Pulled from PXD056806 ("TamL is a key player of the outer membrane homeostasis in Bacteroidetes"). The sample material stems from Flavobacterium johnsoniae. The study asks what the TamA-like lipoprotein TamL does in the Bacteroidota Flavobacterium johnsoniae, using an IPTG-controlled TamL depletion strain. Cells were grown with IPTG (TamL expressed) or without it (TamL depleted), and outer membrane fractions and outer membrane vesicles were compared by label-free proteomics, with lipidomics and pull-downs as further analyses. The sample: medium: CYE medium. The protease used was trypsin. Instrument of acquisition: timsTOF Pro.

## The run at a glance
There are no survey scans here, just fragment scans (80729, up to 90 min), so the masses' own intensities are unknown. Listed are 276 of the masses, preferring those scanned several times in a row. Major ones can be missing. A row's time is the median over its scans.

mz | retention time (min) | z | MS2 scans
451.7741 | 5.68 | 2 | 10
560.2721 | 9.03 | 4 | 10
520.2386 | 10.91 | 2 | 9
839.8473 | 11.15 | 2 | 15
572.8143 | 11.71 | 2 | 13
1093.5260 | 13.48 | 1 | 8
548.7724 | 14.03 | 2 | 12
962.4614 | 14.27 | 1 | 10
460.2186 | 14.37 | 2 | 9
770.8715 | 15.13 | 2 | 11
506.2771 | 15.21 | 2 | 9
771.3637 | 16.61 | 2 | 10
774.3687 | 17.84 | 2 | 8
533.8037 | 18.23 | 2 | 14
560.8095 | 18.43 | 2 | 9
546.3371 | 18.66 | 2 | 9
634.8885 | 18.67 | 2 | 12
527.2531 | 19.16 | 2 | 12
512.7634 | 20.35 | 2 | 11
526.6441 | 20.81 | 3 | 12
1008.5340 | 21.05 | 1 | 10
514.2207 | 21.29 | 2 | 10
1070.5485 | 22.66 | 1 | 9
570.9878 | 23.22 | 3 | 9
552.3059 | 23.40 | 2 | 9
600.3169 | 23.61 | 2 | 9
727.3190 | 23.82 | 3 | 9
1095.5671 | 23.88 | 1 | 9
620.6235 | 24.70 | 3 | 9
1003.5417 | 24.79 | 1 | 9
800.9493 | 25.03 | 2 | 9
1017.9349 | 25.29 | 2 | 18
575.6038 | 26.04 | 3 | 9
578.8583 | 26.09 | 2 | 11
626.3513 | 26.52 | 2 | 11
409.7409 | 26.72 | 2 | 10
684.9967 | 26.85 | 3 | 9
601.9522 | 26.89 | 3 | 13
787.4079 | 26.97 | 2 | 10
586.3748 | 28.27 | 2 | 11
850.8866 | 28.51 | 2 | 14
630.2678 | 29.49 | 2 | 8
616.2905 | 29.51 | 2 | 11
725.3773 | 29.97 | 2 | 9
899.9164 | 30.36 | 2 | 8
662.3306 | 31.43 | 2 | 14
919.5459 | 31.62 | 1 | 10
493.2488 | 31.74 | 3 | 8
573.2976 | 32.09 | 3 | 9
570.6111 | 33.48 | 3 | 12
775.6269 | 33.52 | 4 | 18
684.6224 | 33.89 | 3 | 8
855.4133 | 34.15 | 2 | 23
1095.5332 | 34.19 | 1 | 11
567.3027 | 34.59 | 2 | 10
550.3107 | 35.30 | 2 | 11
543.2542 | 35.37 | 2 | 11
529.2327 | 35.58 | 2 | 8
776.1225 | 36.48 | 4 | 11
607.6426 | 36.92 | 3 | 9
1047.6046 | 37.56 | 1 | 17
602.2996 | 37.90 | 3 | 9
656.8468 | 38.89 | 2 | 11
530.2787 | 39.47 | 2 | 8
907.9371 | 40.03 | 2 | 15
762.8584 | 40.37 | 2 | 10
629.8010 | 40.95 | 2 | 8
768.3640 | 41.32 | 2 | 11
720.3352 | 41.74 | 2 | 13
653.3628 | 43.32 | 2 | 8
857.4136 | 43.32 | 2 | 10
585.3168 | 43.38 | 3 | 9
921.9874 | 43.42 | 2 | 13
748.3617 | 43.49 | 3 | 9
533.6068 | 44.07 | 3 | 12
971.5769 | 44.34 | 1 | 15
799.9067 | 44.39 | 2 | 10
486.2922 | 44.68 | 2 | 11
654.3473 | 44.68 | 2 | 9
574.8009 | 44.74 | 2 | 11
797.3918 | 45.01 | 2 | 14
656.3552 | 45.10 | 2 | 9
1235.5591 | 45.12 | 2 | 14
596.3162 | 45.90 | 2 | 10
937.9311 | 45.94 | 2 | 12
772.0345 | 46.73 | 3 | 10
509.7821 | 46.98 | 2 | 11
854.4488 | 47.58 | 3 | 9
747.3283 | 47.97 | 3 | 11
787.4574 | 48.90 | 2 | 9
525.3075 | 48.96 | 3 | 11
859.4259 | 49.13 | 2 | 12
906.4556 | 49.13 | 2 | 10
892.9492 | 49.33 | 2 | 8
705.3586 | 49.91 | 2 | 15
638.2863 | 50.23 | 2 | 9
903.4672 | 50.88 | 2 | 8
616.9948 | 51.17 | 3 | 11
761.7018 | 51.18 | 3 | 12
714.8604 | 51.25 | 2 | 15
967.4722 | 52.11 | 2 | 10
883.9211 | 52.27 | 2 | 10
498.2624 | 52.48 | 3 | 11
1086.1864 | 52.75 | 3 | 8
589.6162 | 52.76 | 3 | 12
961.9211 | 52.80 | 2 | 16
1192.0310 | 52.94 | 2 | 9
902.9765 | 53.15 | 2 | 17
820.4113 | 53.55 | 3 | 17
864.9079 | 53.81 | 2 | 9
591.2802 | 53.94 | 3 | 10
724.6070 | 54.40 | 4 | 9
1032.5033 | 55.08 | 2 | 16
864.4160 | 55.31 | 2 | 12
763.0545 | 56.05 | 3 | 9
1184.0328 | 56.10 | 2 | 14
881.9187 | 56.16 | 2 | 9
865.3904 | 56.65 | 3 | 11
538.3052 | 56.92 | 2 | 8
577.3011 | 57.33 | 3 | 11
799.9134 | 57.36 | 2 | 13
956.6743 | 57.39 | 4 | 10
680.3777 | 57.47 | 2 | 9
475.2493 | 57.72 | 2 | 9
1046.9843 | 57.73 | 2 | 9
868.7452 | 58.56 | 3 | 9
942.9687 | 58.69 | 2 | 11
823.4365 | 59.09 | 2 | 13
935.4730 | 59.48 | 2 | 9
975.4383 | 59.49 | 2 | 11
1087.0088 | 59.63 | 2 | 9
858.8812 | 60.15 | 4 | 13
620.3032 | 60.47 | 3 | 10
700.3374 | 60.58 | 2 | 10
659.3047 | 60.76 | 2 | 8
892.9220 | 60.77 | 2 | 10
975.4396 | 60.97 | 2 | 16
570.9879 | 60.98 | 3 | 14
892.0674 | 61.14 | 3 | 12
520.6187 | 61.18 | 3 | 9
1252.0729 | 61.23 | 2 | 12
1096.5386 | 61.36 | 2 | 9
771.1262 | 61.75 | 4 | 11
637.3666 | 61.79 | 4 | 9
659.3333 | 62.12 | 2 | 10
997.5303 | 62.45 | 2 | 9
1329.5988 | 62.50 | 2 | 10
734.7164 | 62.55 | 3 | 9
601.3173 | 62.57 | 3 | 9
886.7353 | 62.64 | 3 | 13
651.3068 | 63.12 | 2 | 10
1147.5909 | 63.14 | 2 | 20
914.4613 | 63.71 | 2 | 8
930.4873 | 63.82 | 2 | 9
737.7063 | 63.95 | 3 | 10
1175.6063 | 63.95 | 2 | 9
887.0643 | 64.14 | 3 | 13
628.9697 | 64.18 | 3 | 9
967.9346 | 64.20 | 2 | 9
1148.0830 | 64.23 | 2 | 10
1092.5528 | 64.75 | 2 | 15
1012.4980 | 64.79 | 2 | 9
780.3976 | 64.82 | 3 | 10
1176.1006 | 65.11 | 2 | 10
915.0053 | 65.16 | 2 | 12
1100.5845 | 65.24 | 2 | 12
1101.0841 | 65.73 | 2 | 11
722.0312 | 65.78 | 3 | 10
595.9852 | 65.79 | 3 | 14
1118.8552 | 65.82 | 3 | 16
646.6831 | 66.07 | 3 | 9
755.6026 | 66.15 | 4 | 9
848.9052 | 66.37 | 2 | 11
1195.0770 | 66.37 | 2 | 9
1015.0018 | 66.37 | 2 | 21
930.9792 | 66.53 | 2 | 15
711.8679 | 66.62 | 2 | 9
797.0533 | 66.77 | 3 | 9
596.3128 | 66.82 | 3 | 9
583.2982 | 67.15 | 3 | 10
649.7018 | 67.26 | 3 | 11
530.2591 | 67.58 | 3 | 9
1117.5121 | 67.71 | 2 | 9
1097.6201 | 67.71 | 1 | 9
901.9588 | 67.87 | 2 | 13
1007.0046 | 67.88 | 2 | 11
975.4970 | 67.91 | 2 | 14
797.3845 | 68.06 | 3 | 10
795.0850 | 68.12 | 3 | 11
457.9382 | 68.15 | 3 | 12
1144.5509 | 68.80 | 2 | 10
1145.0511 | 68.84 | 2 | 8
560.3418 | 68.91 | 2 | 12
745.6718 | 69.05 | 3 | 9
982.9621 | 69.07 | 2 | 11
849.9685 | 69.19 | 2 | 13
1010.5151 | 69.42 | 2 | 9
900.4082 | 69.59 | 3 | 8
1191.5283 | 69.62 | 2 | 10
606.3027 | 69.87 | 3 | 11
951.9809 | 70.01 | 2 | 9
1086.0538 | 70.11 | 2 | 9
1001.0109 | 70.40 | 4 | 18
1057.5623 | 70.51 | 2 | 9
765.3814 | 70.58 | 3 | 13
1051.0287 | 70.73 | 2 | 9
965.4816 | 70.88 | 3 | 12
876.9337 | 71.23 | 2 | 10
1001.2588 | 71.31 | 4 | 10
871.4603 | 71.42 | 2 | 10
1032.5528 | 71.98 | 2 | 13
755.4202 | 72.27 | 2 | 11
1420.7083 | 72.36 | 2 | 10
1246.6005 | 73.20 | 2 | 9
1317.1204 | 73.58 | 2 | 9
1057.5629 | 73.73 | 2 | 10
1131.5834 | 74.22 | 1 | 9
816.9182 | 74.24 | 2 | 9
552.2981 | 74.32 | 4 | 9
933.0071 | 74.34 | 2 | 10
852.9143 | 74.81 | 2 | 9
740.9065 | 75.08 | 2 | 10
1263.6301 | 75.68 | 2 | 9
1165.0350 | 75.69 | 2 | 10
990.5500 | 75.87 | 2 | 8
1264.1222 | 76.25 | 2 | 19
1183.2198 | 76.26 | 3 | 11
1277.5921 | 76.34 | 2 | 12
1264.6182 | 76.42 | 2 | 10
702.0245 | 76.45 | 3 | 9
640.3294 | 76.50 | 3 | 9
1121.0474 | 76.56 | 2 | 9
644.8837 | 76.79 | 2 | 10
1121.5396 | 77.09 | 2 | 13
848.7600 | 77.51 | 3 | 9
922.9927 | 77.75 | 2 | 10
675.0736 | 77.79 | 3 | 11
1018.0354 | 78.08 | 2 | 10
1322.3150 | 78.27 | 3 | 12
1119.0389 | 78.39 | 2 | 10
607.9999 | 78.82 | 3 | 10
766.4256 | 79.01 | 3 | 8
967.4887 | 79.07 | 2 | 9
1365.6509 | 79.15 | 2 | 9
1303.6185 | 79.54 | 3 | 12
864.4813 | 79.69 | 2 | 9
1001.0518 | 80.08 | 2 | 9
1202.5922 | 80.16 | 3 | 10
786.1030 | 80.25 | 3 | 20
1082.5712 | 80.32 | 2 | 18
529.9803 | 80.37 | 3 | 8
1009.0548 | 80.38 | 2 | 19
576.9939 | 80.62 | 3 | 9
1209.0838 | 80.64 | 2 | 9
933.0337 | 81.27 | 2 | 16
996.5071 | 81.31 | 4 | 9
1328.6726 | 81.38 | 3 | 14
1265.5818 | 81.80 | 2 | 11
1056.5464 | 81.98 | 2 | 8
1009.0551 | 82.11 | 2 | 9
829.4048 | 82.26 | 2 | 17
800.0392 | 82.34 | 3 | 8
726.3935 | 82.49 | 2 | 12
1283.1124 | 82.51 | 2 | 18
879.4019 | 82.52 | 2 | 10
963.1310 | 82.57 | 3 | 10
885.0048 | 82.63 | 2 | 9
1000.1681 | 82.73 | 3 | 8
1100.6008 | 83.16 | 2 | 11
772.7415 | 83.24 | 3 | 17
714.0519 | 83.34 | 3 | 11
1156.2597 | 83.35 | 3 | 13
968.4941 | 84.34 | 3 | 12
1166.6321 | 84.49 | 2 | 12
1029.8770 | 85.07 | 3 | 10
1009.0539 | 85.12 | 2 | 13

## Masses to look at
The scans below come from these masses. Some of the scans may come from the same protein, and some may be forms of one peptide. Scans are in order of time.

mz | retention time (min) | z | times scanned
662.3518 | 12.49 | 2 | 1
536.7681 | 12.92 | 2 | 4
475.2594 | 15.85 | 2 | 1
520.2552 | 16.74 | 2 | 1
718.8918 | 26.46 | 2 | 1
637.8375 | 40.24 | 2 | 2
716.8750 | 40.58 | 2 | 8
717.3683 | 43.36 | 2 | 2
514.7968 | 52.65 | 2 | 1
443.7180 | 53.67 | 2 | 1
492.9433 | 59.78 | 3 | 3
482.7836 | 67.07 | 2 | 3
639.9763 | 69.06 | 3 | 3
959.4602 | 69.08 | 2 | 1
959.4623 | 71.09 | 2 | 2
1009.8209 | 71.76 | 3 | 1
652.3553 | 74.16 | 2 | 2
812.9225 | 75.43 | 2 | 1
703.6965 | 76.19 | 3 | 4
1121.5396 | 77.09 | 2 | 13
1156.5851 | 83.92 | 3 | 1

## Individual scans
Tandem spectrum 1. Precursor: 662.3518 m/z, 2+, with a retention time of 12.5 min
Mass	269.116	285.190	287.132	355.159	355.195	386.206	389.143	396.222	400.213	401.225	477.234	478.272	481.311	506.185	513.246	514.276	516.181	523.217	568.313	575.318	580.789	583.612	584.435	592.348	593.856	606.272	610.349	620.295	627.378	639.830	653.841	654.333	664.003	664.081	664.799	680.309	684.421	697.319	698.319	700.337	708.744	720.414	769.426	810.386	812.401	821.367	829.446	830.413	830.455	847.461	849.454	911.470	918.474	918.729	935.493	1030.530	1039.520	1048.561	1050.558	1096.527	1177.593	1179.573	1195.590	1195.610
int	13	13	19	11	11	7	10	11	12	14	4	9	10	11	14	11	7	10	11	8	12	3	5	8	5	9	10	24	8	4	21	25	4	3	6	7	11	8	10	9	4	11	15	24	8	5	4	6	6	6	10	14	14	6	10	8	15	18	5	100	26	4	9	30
Best hit: KVGQTLGYSNEK (high)
Source protein: TonB-linked outer membrane protein, SusC/RagA family (SAMN05444388_101374, A0A1M5GE35)
Marked peaks: 1096.527 y10, 1177.593 b11, 810.386 y7, 653.841 prec-NH3^2+, 1048.561 b10, 1039.520 y9, 285.190 b3, 580.789 b11-NH3^2+, 396.222 b4-NH3, 610.349 b6-NH3, 1195.590 y11, 627.378 b6, 697.319 y6, 1030.530 b10-H2O, 386.206 int VGQT, 847.461 b8, 830.455 b8-NH3, 477.234 y4, 829.446 b8-H2O

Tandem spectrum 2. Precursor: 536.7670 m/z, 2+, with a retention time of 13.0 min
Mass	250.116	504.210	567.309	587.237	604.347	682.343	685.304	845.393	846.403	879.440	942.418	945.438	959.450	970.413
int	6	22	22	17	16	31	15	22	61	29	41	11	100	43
Best hit: LNYDYKEK (high)
Source protein: TonB-linked outer membrane protein, SusC/RagA family (SAMN05444388_101374, A0A1M5GE35)
Marked peaks: 959.450 y7, 942.418 y7-NH3, 682.343 y5, 567.309 y4, 845.393 y6

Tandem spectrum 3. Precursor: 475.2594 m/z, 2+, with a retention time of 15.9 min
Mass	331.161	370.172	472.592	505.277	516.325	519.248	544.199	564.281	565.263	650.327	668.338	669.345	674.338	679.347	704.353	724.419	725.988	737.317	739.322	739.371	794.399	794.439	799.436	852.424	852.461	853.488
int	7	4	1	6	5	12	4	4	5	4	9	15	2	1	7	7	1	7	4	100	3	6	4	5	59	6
Best hit: PLAYTQTR (high)
Source protein: TonB-linked outer membrane protein, SusC/RagA family (SAMN05444388_101374, A0A1M5GE35)
Marked peaks: 739.371 y6, 852.461 y7, 668.338 y5, 331.161 int TQT, 505.277 y4, 650.327 y5-H2O, 674.338 b6

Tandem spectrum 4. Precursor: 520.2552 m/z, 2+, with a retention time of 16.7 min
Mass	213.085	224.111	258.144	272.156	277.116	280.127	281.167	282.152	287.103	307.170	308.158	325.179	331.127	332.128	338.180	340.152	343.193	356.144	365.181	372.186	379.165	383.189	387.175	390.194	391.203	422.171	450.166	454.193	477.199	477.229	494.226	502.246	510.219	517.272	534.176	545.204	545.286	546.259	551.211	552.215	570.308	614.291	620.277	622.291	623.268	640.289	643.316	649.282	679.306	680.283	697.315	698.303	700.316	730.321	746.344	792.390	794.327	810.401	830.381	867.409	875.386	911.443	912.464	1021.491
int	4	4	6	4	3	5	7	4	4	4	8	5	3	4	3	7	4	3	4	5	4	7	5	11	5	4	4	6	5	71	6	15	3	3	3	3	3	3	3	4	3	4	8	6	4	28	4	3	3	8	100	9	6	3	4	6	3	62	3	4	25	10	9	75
Compared with scan 1, this peptide measures about 284.19 Da lighter. Shared peaks include scan 1's y4, y6 and y7. Shifted by that mass: that scan's b6 to 343.193 (b3 here).
Best hit: QTLGYSNEK (high)
Source protein: TonB-linked outer membrane protein, SusC/RagA family (SAMN05444388_101374, A0A1M5GE35)
Marked peaks: 697.315 y6, 477.229 y4, 810.401 y7, 640.289 y5, 875.386 b8-H2O, 390.194 y3, 911.443 y8, 680.283 y6-NH3, 340.152 y6-H2O^2+, 383.189 b4-NH3, 258.144 y2-H2O, 622.291 y5-H2O, 792.390 y7-H2O, 372.186 y3-H2O, 343.193 b3, 623.268 y5-NH3, 213.085 b2-NH3, 746.344 b7-H2O, 546.259 b5-NH3, 679.306 y6-H2O

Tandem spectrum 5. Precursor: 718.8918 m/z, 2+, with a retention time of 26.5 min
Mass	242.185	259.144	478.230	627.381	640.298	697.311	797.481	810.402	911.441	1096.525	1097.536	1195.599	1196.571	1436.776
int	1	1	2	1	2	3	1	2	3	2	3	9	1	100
Compared with scan 1, the neutral mass is about 113.08 Da heavier. The peaks in common include that scan's y6, y7, y10 and y11.
Best hit: IKVGQTLGYSNEK (high)
Source protein: TonB-linked outer membrane protein, SusC/RagA family (SAMN05444388_101374, A0A1M5GE35)
Marked peaks: 1436.776 prec, 1195.599 y11, 911.441 y8, 697.311 y6, 1096.525 y10, 640.298 y5, 810.402 y7, 627.381 b6, 797.481 b8, 242.185 b2

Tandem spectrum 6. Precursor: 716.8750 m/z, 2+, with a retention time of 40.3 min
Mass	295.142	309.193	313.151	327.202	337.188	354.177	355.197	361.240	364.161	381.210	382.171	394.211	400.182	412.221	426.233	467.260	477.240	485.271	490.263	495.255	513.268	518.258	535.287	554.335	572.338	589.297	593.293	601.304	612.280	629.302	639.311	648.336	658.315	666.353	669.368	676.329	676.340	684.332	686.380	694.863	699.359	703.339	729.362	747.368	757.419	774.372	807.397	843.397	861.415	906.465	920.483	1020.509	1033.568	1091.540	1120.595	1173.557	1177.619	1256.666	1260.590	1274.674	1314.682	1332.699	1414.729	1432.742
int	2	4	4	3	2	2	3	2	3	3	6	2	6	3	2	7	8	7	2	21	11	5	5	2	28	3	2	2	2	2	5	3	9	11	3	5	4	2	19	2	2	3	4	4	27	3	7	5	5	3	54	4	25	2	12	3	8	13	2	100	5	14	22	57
Best hit: TGPGSIYANPNTLK (high)
Source protein: TonB-linked outer membrane protein, SusC/RagA family (SAMN05444388_101374, A0A1M5GE35)
Marked peaks: 1274.674 y12, 1432.742 prec, 920.483 y8, 572.338 y5, 757.419 y7, 1033.568 y9, 495.255 b6-H2O, 686.380 y6, 1256.666 y12-H2O, 1120.595 y10, 513.268 b6, 666.353 y13^2+, 658.315 b7-H2O, 1177.619 y11, 485.271 a6, 382.171 b5-H2O, 400.182 b5, 843.397 b9-H2O, 1314.682 y13-NH3, 861.415 b9, 676.329 b7, 518.258 int PGSIY, 313.151 b4, 729.362 b8-H2O, 747.368 b8, 1173.557 b12, 589.297 int PGSIYA, 648.336 a7, 355.197 int PGSI, 361.240 y3, 295.142 b4-H2O, 554.335 y5-H2O, 426.233 int PNTL

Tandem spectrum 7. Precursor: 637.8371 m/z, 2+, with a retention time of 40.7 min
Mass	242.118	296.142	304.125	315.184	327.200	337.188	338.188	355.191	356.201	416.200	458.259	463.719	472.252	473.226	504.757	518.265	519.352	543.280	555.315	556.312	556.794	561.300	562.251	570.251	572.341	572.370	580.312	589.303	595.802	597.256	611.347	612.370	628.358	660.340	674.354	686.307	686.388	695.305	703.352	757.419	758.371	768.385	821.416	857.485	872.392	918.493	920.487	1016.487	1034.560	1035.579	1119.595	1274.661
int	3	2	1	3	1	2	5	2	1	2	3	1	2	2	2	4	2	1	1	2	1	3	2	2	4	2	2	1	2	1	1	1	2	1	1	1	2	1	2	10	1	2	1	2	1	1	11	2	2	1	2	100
Relative to scan 6, this peptide measures about 158.08 Da lighter. Recurring here: scan 6's y5, y6, y7 and y8. Shifted by that mass: that scan's b6 to 355.191 (b4 here), b7 to 518.265 (b5 here), b8 to 589.303 (b6 here), b9 to 703.352 (b7 here).
Best hit: PGSIYANPNTLK (medium)
Source protein: TonB-linked outer membrane protein, SusC/RagA family (SAMN05444388_101374, A0A1M5GE35), if the peptide is right
Marked peaks: 920.487 y8, 757.419 y7, 572.341 y5, 518.265 b5, 458.259 y4-NH3, 242.118 b3, 580.312 y11-H2O^2+, 703.352 b7, 337.188 b4-H2O, 686.388 y6, 355.191 b4, 686.307 b7-NH3, 589.303 b6, 555.315 y5-NH3

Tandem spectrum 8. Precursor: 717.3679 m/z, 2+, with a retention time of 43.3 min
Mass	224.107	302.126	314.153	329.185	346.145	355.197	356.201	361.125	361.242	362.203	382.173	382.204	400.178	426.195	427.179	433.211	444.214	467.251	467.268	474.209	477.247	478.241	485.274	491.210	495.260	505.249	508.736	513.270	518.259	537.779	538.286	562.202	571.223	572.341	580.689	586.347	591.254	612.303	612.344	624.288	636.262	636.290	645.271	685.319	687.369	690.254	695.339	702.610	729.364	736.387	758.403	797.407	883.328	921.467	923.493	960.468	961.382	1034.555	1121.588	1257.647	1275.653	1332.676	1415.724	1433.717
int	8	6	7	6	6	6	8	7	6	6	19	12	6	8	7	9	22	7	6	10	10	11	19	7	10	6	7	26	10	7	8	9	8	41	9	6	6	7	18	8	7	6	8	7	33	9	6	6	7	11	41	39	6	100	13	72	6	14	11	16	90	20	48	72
Against scan 6, this peptide measures about 0.99 Da heavier. Recurring here: scan 6's b5, b6, y3 and y5. Moved by the same mass: that scan's y6 to 687.369, y7 to 758.403, y8 to 921.467, y9 to 1034.555, y10 to 1121.588.
Best hit: TGPGSIYAN[Deamidated]PNTLK (high)
Source protein: TonB-linked outer membrane protein, SusC/RagA family (SAMN05444388_101374, A0A1M5GE35)
Marked peaks: 921.467 y8, 1275.653 y12, 1433.717 prec, 572.341 y5, 758.403 y7, 687.369 y6, 513.270 b6, 1332.676 y13, 485.274 a6, 382.173 b5-H2O, 1257.647 y12-H2O, 1034.555 y9, 1121.588 y10, 518.259 int PGSIY, 495.260 b6-H2O, 729.364 b8-H2O, 355.197 int PGSI, 361.242 y3, 400.178 b5

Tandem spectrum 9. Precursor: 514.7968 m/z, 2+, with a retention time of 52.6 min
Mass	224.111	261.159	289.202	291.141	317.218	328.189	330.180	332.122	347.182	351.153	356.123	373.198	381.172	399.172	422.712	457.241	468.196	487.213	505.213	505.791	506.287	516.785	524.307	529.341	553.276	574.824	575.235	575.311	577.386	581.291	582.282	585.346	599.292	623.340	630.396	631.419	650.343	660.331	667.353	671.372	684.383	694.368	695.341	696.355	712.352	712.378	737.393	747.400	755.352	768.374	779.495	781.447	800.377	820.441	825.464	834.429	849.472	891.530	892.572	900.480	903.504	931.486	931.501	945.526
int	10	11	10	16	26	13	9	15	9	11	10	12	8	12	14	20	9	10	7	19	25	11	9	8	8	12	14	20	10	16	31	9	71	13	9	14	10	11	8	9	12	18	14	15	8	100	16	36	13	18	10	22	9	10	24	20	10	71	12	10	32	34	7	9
Best hit: HNFSILIGK (high)
Source protein: TonB-linked outer membrane protein, SusC/RagA family (SAMN05444388_101374, A0A1M5GE35)
Marked peaks: 712.378 b6, 599.292 b5, 891.530 y8, 317.218 y3, 506.287 prec-NH3^2+, 825.464 b7, 505.791 prec-H2O^2+, 694.368 b6-H2O, 291.141 b5-H2O^2+, 684.383 a6, 224.111 a2, 468.196 b4-H2O

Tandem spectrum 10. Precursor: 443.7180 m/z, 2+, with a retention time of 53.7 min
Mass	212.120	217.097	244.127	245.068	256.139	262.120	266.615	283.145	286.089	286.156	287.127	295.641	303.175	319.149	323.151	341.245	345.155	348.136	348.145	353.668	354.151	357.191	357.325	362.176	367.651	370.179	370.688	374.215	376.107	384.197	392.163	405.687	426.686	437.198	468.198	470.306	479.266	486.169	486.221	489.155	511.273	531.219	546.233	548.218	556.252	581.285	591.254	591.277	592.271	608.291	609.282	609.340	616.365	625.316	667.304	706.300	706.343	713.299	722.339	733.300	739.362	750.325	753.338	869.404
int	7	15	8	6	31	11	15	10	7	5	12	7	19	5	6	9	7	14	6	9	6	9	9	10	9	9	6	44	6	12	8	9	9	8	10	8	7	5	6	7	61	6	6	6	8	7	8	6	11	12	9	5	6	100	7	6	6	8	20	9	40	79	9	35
Best hit: FNNHAQR (high)
Source protein: TonB-linked outer membrane protein, SusC/RagA family (SAMN05444388_101374, A0A1M5GE35)
Marked peaks: 625.316 y5, 511.273 y4, 374.215 y3, 739.362 y6, 256.139 y4^2+, 722.339 y6-NH3, 303.175 y2, 608.291 y5-NH3, 262.120 b2, 357.191 y3-NH3, 370.179 y6^2+, 348.145 b6-NH3^2+, 286.156 y2-NH3

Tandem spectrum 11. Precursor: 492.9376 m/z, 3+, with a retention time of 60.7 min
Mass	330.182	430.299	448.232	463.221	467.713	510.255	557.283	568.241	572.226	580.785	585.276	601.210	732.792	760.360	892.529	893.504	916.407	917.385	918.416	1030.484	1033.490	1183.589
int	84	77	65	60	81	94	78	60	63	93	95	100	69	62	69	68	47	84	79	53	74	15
Best hit: no confident match

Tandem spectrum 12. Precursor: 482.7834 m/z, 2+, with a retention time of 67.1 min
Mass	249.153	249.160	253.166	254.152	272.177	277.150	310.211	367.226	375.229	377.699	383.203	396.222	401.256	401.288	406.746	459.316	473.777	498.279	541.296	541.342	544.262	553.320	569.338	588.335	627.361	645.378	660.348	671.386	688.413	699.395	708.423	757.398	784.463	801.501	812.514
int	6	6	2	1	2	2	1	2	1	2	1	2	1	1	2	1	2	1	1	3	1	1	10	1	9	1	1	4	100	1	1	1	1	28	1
Best hit: YIFT[Dehydrated]GIIR (fairly high)
Source protein: TonB-linked outer membrane protein, SusC/RagA family (SAMN05444388_101374, A0A1M5GE35)
Marked peaks: 688.413 y6, 801.501 y7, 249.160 a2, 671.386 y6-NH3, 541.342 y5, 277.150 b2, 473.777 prec-H2O^2+, 396.222 a3, 254.152 int T[Dehydrated]GI, 401.288 y3, 784.463 y7-NH3, 401.256 y7^2+

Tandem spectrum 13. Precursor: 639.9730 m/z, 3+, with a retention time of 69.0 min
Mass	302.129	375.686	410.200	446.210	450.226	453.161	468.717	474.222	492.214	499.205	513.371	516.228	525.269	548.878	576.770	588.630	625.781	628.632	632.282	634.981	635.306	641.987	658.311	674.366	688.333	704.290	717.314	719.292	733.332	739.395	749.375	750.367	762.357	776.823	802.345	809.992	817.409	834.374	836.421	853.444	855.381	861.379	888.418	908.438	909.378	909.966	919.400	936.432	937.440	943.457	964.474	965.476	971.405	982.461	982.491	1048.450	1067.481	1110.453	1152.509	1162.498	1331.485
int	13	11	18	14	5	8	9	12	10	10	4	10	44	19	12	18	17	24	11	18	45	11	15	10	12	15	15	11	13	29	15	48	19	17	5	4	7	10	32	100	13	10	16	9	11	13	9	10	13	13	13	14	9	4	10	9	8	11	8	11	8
Best hit: KSFSWNWENTLNYTK (fairly high)
Source protein: TonB-linked outer membrane protein, SusC/RagA family (SAMN05444388_101374, A0A1M5GE35)
Marked peaks: 853.444 y7, 750.367 b6, 525.269 y4, 836.421 y7-NH3, 739.395 y6, 965.476 y8-NH3, 733.332 b6-NH3, 964.474 y8-H2O, 688.333 b11-H2O^2+, 1162.498 b9-NH3, 632.282 b10-NH3^2+, 375.686 b6^2+, 936.432 b7, 982.491 y8, 1048.450 b8-NH3, 468.717 b7^2+, 919.400 b7-NH3, 450.226 b4

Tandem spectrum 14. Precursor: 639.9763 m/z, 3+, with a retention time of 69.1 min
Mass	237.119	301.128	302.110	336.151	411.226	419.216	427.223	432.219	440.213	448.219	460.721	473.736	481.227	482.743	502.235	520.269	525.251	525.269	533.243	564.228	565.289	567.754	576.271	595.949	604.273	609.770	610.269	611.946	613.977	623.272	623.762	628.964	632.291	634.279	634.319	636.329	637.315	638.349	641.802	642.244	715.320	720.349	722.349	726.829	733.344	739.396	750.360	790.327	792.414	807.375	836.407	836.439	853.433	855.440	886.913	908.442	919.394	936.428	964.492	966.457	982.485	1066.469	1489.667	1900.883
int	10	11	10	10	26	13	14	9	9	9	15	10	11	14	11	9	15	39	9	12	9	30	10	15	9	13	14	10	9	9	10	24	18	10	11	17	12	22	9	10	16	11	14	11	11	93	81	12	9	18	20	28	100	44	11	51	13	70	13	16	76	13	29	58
Same precursor as scan 13 and at about the same time. The peaks in common include scan 13's b6, b7, y4, y6, y7 and y8.
Best hit: KSFSWNWENTLNYTK (high)
Source protein: TonB-linked outer membrane protein, SusC/RagA family (SAMN05444388_101374, A0A1M5GE35)
Marked peaks: 853.433 y7, 739.396 y6, 750.360 b6, 982.485 y8, 936.428 b7, 908.442 a7, 525.269 y4, 1489.667 b12-H2O, 411.226 y3, 638.349 y5, 836.407 y7-NH3, 427.223 y7^2+, 482.743 y8-H2O^2+, 919.394 b7-NH3, 964.492 y8-H2O, 301.128 int WN, 733.344 b6-NH3, 886.913 y14-NH3^2+, 576.271 y9-NH3^2+, 432.219 b4-H2O, 641.802 y10^2+, 533.243 b8^2+

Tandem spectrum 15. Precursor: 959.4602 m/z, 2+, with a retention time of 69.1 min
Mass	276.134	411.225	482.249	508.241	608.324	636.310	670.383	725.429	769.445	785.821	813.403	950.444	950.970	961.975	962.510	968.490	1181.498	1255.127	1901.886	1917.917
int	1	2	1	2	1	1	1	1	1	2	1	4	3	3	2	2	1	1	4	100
Best hit: KSFSWNWENTLNYTK (low)
Source protein: TonB-linked outer membrane protein, SusC/RagA family (SAMN05444388_101374, A0A1M5GE35), if the peptide is right
Marked peaks: 1917.917 prec, 950.444 prec-H2O^2+, 411.225 y3, 508.241 y4-NH3, 636.310 b5

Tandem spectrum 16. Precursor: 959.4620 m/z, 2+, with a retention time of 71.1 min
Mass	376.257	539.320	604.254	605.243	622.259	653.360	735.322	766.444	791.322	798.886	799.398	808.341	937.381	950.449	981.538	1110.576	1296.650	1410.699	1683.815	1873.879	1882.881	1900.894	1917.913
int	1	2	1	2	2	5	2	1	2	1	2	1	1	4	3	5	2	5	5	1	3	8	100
Best hit: SFSWNWENTLNYTKK (high)
Source protein: TonB-linked outer membrane protein, SusC/RagA family (SAMN05444388_101374, A0A1M5GE35)
Marked peaks: 1917.913 prec, 1410.699 y11, 1683.815 y13, 1110.576 y9, 653.360 y5, 950.449 prec-H2O^2+, 981.538 y8, 791.322 b6-NH3, 1296.650 y10, 539.320 y4, 622.259 b5, 605.243 b5-NH3, 376.257 y3, 766.444 y6, 604.254 b5-H2O, 937.381 b7, 808.341 b6, 798.886 y12^2+

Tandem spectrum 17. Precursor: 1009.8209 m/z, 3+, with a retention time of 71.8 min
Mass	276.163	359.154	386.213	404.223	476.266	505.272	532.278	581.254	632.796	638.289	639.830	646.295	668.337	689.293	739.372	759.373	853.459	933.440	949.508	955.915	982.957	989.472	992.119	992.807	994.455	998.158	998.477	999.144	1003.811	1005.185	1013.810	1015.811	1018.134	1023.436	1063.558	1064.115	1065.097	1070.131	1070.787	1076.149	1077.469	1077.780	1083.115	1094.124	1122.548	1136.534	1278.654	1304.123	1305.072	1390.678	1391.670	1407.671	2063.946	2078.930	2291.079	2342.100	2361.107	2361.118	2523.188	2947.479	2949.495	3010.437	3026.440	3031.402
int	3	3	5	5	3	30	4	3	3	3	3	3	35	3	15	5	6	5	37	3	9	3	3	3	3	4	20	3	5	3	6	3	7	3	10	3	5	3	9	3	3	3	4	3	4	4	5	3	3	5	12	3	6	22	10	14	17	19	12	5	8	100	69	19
Relative to scan 3, this peptide measures about 2077.94 Da heavier. Shared peaks include scan 3's y4, y5 and y6.
Best hit: DANGHYYGISTIVTQENTNPLAYTQTR (fairly high)
Source protein: TonB-linked outer membrane protein, SusC/RagA family (SAMN05444388_101374, A0A1M5GE35)
Marked peaks: 949.508 y8, 668.337 y5, 505.272 y4, 2078.930 b19, 739.372 y6, 2342.100 b22-H2O, 2523.188 b23, 1391.670 b13, 1063.558 y9, 982.957 b18^2+, 1003.811 prec-H2O^3+, 1278.654 y11, 386.213 y3-H2O, 759.373 y13-H2O^2+, 404.223 y3, 1390.678 y12-NH3, 532.278 y9^2+, 1136.534 b21-NH3^2+, 1407.671 y12, 638.289 b12-NH3^2+, 276.163 y2, 581.254 b11-H2O^2+, 1304.123 b24-NH3^2+, 639.830 y11^2+, 359.154 int TQE

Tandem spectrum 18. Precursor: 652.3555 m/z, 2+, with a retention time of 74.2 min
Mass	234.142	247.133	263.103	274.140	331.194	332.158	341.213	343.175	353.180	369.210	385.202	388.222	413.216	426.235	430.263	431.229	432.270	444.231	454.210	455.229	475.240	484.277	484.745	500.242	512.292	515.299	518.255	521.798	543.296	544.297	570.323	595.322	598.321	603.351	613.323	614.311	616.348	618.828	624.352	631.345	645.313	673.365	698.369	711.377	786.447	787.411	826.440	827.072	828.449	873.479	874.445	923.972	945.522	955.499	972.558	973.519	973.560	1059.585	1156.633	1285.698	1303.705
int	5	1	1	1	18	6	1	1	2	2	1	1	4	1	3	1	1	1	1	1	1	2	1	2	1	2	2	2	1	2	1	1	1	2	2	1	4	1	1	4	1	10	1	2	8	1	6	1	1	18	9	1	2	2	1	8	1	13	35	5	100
Best hit: FPSVSLGWVPSK (high)
Source protein: TonB-linked outer membrane protein, SusC/RagA family (SAMN05444388_101374, A0A1M5GE35)
Marked peaks: 1303.705 prec, 1156.633 y11, 331.194 y3, 873.479 y8, 1059.585 y10, 673.365 y6, 874.445 b8, 973.519 b9, 786.447 y7, 332.158 b3, 234.142 y2, 616.348 y5, 413.216 b4-H2O, 631.345 b6, 430.263 y4, 945.522 a9, 484.277 int PSVSL, 500.242 b5-H2O, 603.351 a6, 518.255 b5, 955.499 b9-H2O, 613.323 b6-H2O, 274.140 int SVS, 973.560 y9 iso1, 972.558 y9, 343.175 int GWV, 431.229 b4

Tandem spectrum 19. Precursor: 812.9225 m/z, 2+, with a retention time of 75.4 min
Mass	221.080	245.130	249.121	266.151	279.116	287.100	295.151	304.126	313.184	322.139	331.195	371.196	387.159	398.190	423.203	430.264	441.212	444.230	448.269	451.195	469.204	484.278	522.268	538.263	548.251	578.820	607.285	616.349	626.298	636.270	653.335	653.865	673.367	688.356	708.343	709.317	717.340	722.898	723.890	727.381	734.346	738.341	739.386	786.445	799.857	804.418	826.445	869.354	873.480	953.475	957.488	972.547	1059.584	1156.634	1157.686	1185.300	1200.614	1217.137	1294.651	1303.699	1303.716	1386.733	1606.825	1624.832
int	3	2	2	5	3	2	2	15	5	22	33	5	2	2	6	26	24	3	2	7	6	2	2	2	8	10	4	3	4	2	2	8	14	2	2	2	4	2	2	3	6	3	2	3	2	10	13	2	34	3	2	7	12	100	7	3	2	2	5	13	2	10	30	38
Relative to scan 18, the neutral mass is about 321.13 Da heavier. The peaks in common include that scan's y4, y5, y6, y7, y8, y9, y10 and y11. Moved by the same mass: scan 18's b9 to 1294.651 (b12 here).
Best hit: YGTFPSVSLGWVPSK (high)
Source protein: TonB-linked outer membrane protein, SusC/RagA family (SAMN05444388_101374, A0A1M5GE35)
Marked peaks: 1156.634 y11, 1624.832 prec, 873.480 y8, 331.195 y3, 430.264 y4, 441.212 a4, 322.139 b3, 304.126 b3-H2O, 673.367 y6, 1303.699 y12, 1059.584 y10, 578.820 y11^2+, 804.418 prec-NH3^2+, 1386.733 y13-H2O, 548.251 b5-H2O, 451.195 b4-H2O, 972.547 y9, 469.204 b4, 734.346 b7-H2O, 313.184 y3-H2O, 1294.651 b12, 786.445 y7, 616.349 y5, 249.121 int TF, 484.278 int PSVSL

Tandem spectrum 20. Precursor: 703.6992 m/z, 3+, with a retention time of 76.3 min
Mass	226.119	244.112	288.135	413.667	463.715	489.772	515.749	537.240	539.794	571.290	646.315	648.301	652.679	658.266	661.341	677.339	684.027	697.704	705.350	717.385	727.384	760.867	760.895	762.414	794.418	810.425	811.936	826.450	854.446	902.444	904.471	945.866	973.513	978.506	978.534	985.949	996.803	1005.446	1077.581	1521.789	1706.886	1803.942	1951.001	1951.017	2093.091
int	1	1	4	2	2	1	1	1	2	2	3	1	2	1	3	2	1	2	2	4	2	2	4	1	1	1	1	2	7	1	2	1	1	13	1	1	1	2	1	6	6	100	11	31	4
Best hit: GTFPSVSLGWVPSKEGFWK (high)
Source protein: TonB-linked outer membrane protein, SusC/RagA family (SAMN05444388_101374, A0A1M5GE35)
Marked peaks: 1803.942 y16, 1951.017 y17, 978.506 y8, 1706.886 y15, 760.895 y13^2+, 288.135 b3-H2O, 717.385 y12^2+, 646.315 int PSKEGF, 571.290 b6-H2O, 697.704 prec-H2O^3+, 1077.581 y9, 810.425 y14^2+, 794.418 y6, 648.301 y5-H2O

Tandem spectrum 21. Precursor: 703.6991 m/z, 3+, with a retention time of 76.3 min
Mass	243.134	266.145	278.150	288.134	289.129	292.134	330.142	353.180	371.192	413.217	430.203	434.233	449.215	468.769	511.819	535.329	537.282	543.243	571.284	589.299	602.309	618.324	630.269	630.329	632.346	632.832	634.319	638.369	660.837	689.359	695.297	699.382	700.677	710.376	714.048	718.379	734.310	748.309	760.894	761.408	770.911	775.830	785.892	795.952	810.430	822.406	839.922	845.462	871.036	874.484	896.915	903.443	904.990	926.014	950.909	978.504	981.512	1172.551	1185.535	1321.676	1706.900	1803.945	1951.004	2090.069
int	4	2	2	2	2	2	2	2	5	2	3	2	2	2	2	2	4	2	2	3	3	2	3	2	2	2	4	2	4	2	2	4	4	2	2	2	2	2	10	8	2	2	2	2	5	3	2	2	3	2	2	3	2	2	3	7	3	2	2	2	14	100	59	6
Same precursor as scan 20 and at about the same time. Recurring here: scan 20's y8, y13^2+, y14^2+, y15, y16 and y17.
Best hit: GTFPSVSLGWVPSKEGFWK (fairly high)
Source protein: TonB-linked outer membrane protein, SusC/RagA family (SAMN05444388_101374, A0A1M5GE35)
Marked peaks: 1803.945 y16, 1951.004 y17, 1706.900 y15, 760.894 y13^2+, 978.504 y8, 810.430 y14^2+, 371.192 int PSVS, 660.837 y11^2+, 537.282 y4, 589.299 b6, 571.284 b6-H2O, 278.150 a3, 288.134 b3-H2O

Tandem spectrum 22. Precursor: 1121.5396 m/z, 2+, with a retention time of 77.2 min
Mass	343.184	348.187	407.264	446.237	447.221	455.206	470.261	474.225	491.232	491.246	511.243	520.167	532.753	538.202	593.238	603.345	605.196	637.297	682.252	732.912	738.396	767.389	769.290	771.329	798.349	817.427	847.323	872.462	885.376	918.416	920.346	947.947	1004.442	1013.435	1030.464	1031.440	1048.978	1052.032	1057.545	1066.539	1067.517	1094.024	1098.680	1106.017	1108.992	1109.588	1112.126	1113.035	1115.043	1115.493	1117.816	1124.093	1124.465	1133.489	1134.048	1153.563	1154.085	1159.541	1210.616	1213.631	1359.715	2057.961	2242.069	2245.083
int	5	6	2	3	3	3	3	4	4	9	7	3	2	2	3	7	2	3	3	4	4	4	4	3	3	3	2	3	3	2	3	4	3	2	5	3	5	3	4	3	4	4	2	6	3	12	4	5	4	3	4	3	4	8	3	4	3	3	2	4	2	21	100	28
Best hit: LAYYGSDNFTPVFYLN[Deamidated]GATK (very low); or LAYYGSDN[Deamidated]FTPVFYLNGATK (very low)
Source protein: TonB-linked outer membrane protein, SusC/RagA family (SAMN05444388_101374, A0A1M5GE35), if the peptide is right
Marked peaks for the leading candidate: 2242.069 prec, 2057.961 y18, 491.246 y5, 348.187 b3, 1113.035 prec-NH3^2+, 947.947 y17^2+, 474.225 y5-NH3, 767.389 y7, 1031.440 b9, 637.297 b6-H2O, 1013.435 b9-H2O

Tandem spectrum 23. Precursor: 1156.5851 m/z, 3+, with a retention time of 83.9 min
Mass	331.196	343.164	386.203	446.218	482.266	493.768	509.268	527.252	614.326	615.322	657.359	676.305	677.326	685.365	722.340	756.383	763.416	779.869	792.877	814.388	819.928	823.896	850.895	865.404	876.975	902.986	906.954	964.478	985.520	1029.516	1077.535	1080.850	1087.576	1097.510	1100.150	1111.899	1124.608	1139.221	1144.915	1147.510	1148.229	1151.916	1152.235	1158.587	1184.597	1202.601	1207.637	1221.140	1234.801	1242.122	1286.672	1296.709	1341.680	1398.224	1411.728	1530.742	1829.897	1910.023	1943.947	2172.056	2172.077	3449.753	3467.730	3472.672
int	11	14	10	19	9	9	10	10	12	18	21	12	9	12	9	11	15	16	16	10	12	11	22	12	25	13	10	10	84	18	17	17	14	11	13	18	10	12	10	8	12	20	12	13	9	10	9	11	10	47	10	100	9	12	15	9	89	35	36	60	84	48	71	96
Best hit: TIGIGNTN[Deamidated]DEFGGPLASAINLDPLTPVIETDPSK (medium)
Source protein: TonB-linked outer membrane protein, SusC/RagA family (SAMN05444388_101374, A0A1M5GE35), if the peptide is right
Marked peaks: 1296.709 y12, 1829.897 b19, 985.520 y9, 3467.730 prec, 2172.056 b22, 1943.947 b20, 1910.023 y18, 657.359 b7, 446.218 y4, 1411.728 y13, 343.164 int NLD, 1087.576 y21-NH3^2+, 902.986 y17-H2O^2+, 819.928 y15^2+, 676.305 y6, 331.196 y3, 1124.608 y22^2+, 386.203 y7-H2O^2+

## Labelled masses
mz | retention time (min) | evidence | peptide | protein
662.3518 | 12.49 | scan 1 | KVGQTLGYSNEK | TonB-linked outer membrane protein, SusC/RagA family (A0A1M5GE35)
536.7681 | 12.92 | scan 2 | LNYDYKEK | TonB-linked outer membrane protein, SusC/RagA family (A0A1M5GE35)
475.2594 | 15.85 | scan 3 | PLAYTQTR | TonB-linked outer membrane protein, SusC/RagA family (A0A1M5GE35)
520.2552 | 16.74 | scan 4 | QTLGYSNEK | TonB-linked outer membrane protein, SusC/RagA family (A0A1M5GE35)
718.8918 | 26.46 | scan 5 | IKVGQTLGYSNEK | TonB-linked outer membrane protein, SusC/RagA family (A0A1M5GE35)
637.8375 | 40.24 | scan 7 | PGSIYANPNTLK (uncertain) | TonB-linked outer membrane protein, SusC/RagA family (A0A1M5GE35), if the peptide is right
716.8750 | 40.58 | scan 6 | TGPGSIYANPNTLK | TonB-linked outer membrane protein, SusC/RagA family (A0A1M5GE35)
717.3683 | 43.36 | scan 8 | TGPGSIYAN[Deamidated]PNTLK | TonB-linked outer membrane protein, SusC/RagA family (A0A1M5GE35)
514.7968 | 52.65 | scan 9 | HNFSILIGK | TonB-linked outer membrane protein, SusC/RagA family (A0A1M5GE35)
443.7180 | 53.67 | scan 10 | FNNHAQR | TonB-linked outer membrane protein, SusC/RagA family (A0A1M5GE35)
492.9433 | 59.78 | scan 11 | unlabelled | -
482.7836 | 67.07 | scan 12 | YIFT[Dehydrated]GIIR | TonB-linked outer membrane protein, SusC/RagA family (A0A1M5GE35)
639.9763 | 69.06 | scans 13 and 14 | KSFSWNWENTLNYTK | TonB-linked outer membrane protein, SusC/RagA family (A0A1M5GE35)
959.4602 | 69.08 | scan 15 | KSFSWNWENTLNYTK (uncertain) | TonB-linked outer membrane protein, SusC/RagA family (A0A1M5GE35), if the peptide is right
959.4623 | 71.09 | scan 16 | SFSWNWENTLNYTKK | TonB-linked outer membrane protein, SusC/RagA family (A0A1M5GE35)
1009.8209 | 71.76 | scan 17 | DANGHYYGISTIVTQENTNPLAYTQTR | TonB-linked outer membrane protein, SusC/RagA family (A0A1M5GE35)
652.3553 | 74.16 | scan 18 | FPSVSLGWVPSK | TonB-linked outer membrane protein, SusC/RagA family (A0A1M5GE35)
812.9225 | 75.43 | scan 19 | YGTFPSVSLGWVPSK | TonB-linked outer membrane protein, SusC/RagA family (A0A1M5GE35)
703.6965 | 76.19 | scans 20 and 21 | GTFPSVSLGWVPSKEGFWK | TonB-linked outer membrane protein, SusC/RagA family (A0A1M5GE35)
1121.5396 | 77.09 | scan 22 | LAYYGSDNFTPVFYLN[Deamidated]GATK (only a guess) | TonB-linked outer membrane protein, SusC/RagA family (A0A1M5GE35), if the peptide is right
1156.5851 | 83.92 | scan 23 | TIGIGNTN[Deamidated]DEFGGPLASAINLDPLTPVIETDPSK (uncertain) | TonB-linked outer membrane protein, SusC/RagA family (A0A1M5GE35), if the peptide is right

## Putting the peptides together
- Scans 1, 2, 3, 4, 5, 6, 8, 9, 10, 12, 13, 14, 16, 17, 18, 19, 20 and 21: 15 peptides of TonB-linked outer membrane protein, SusC/RagA family (SAMN05444388_101374, A0A1M5GE35). These scans cover residues 300-306, 359-371, 406-446, 511-526, 530-538, 596-611 and 624-643 of its 1049 residues. Scans 7, 15, 22 and 23 may belong here too.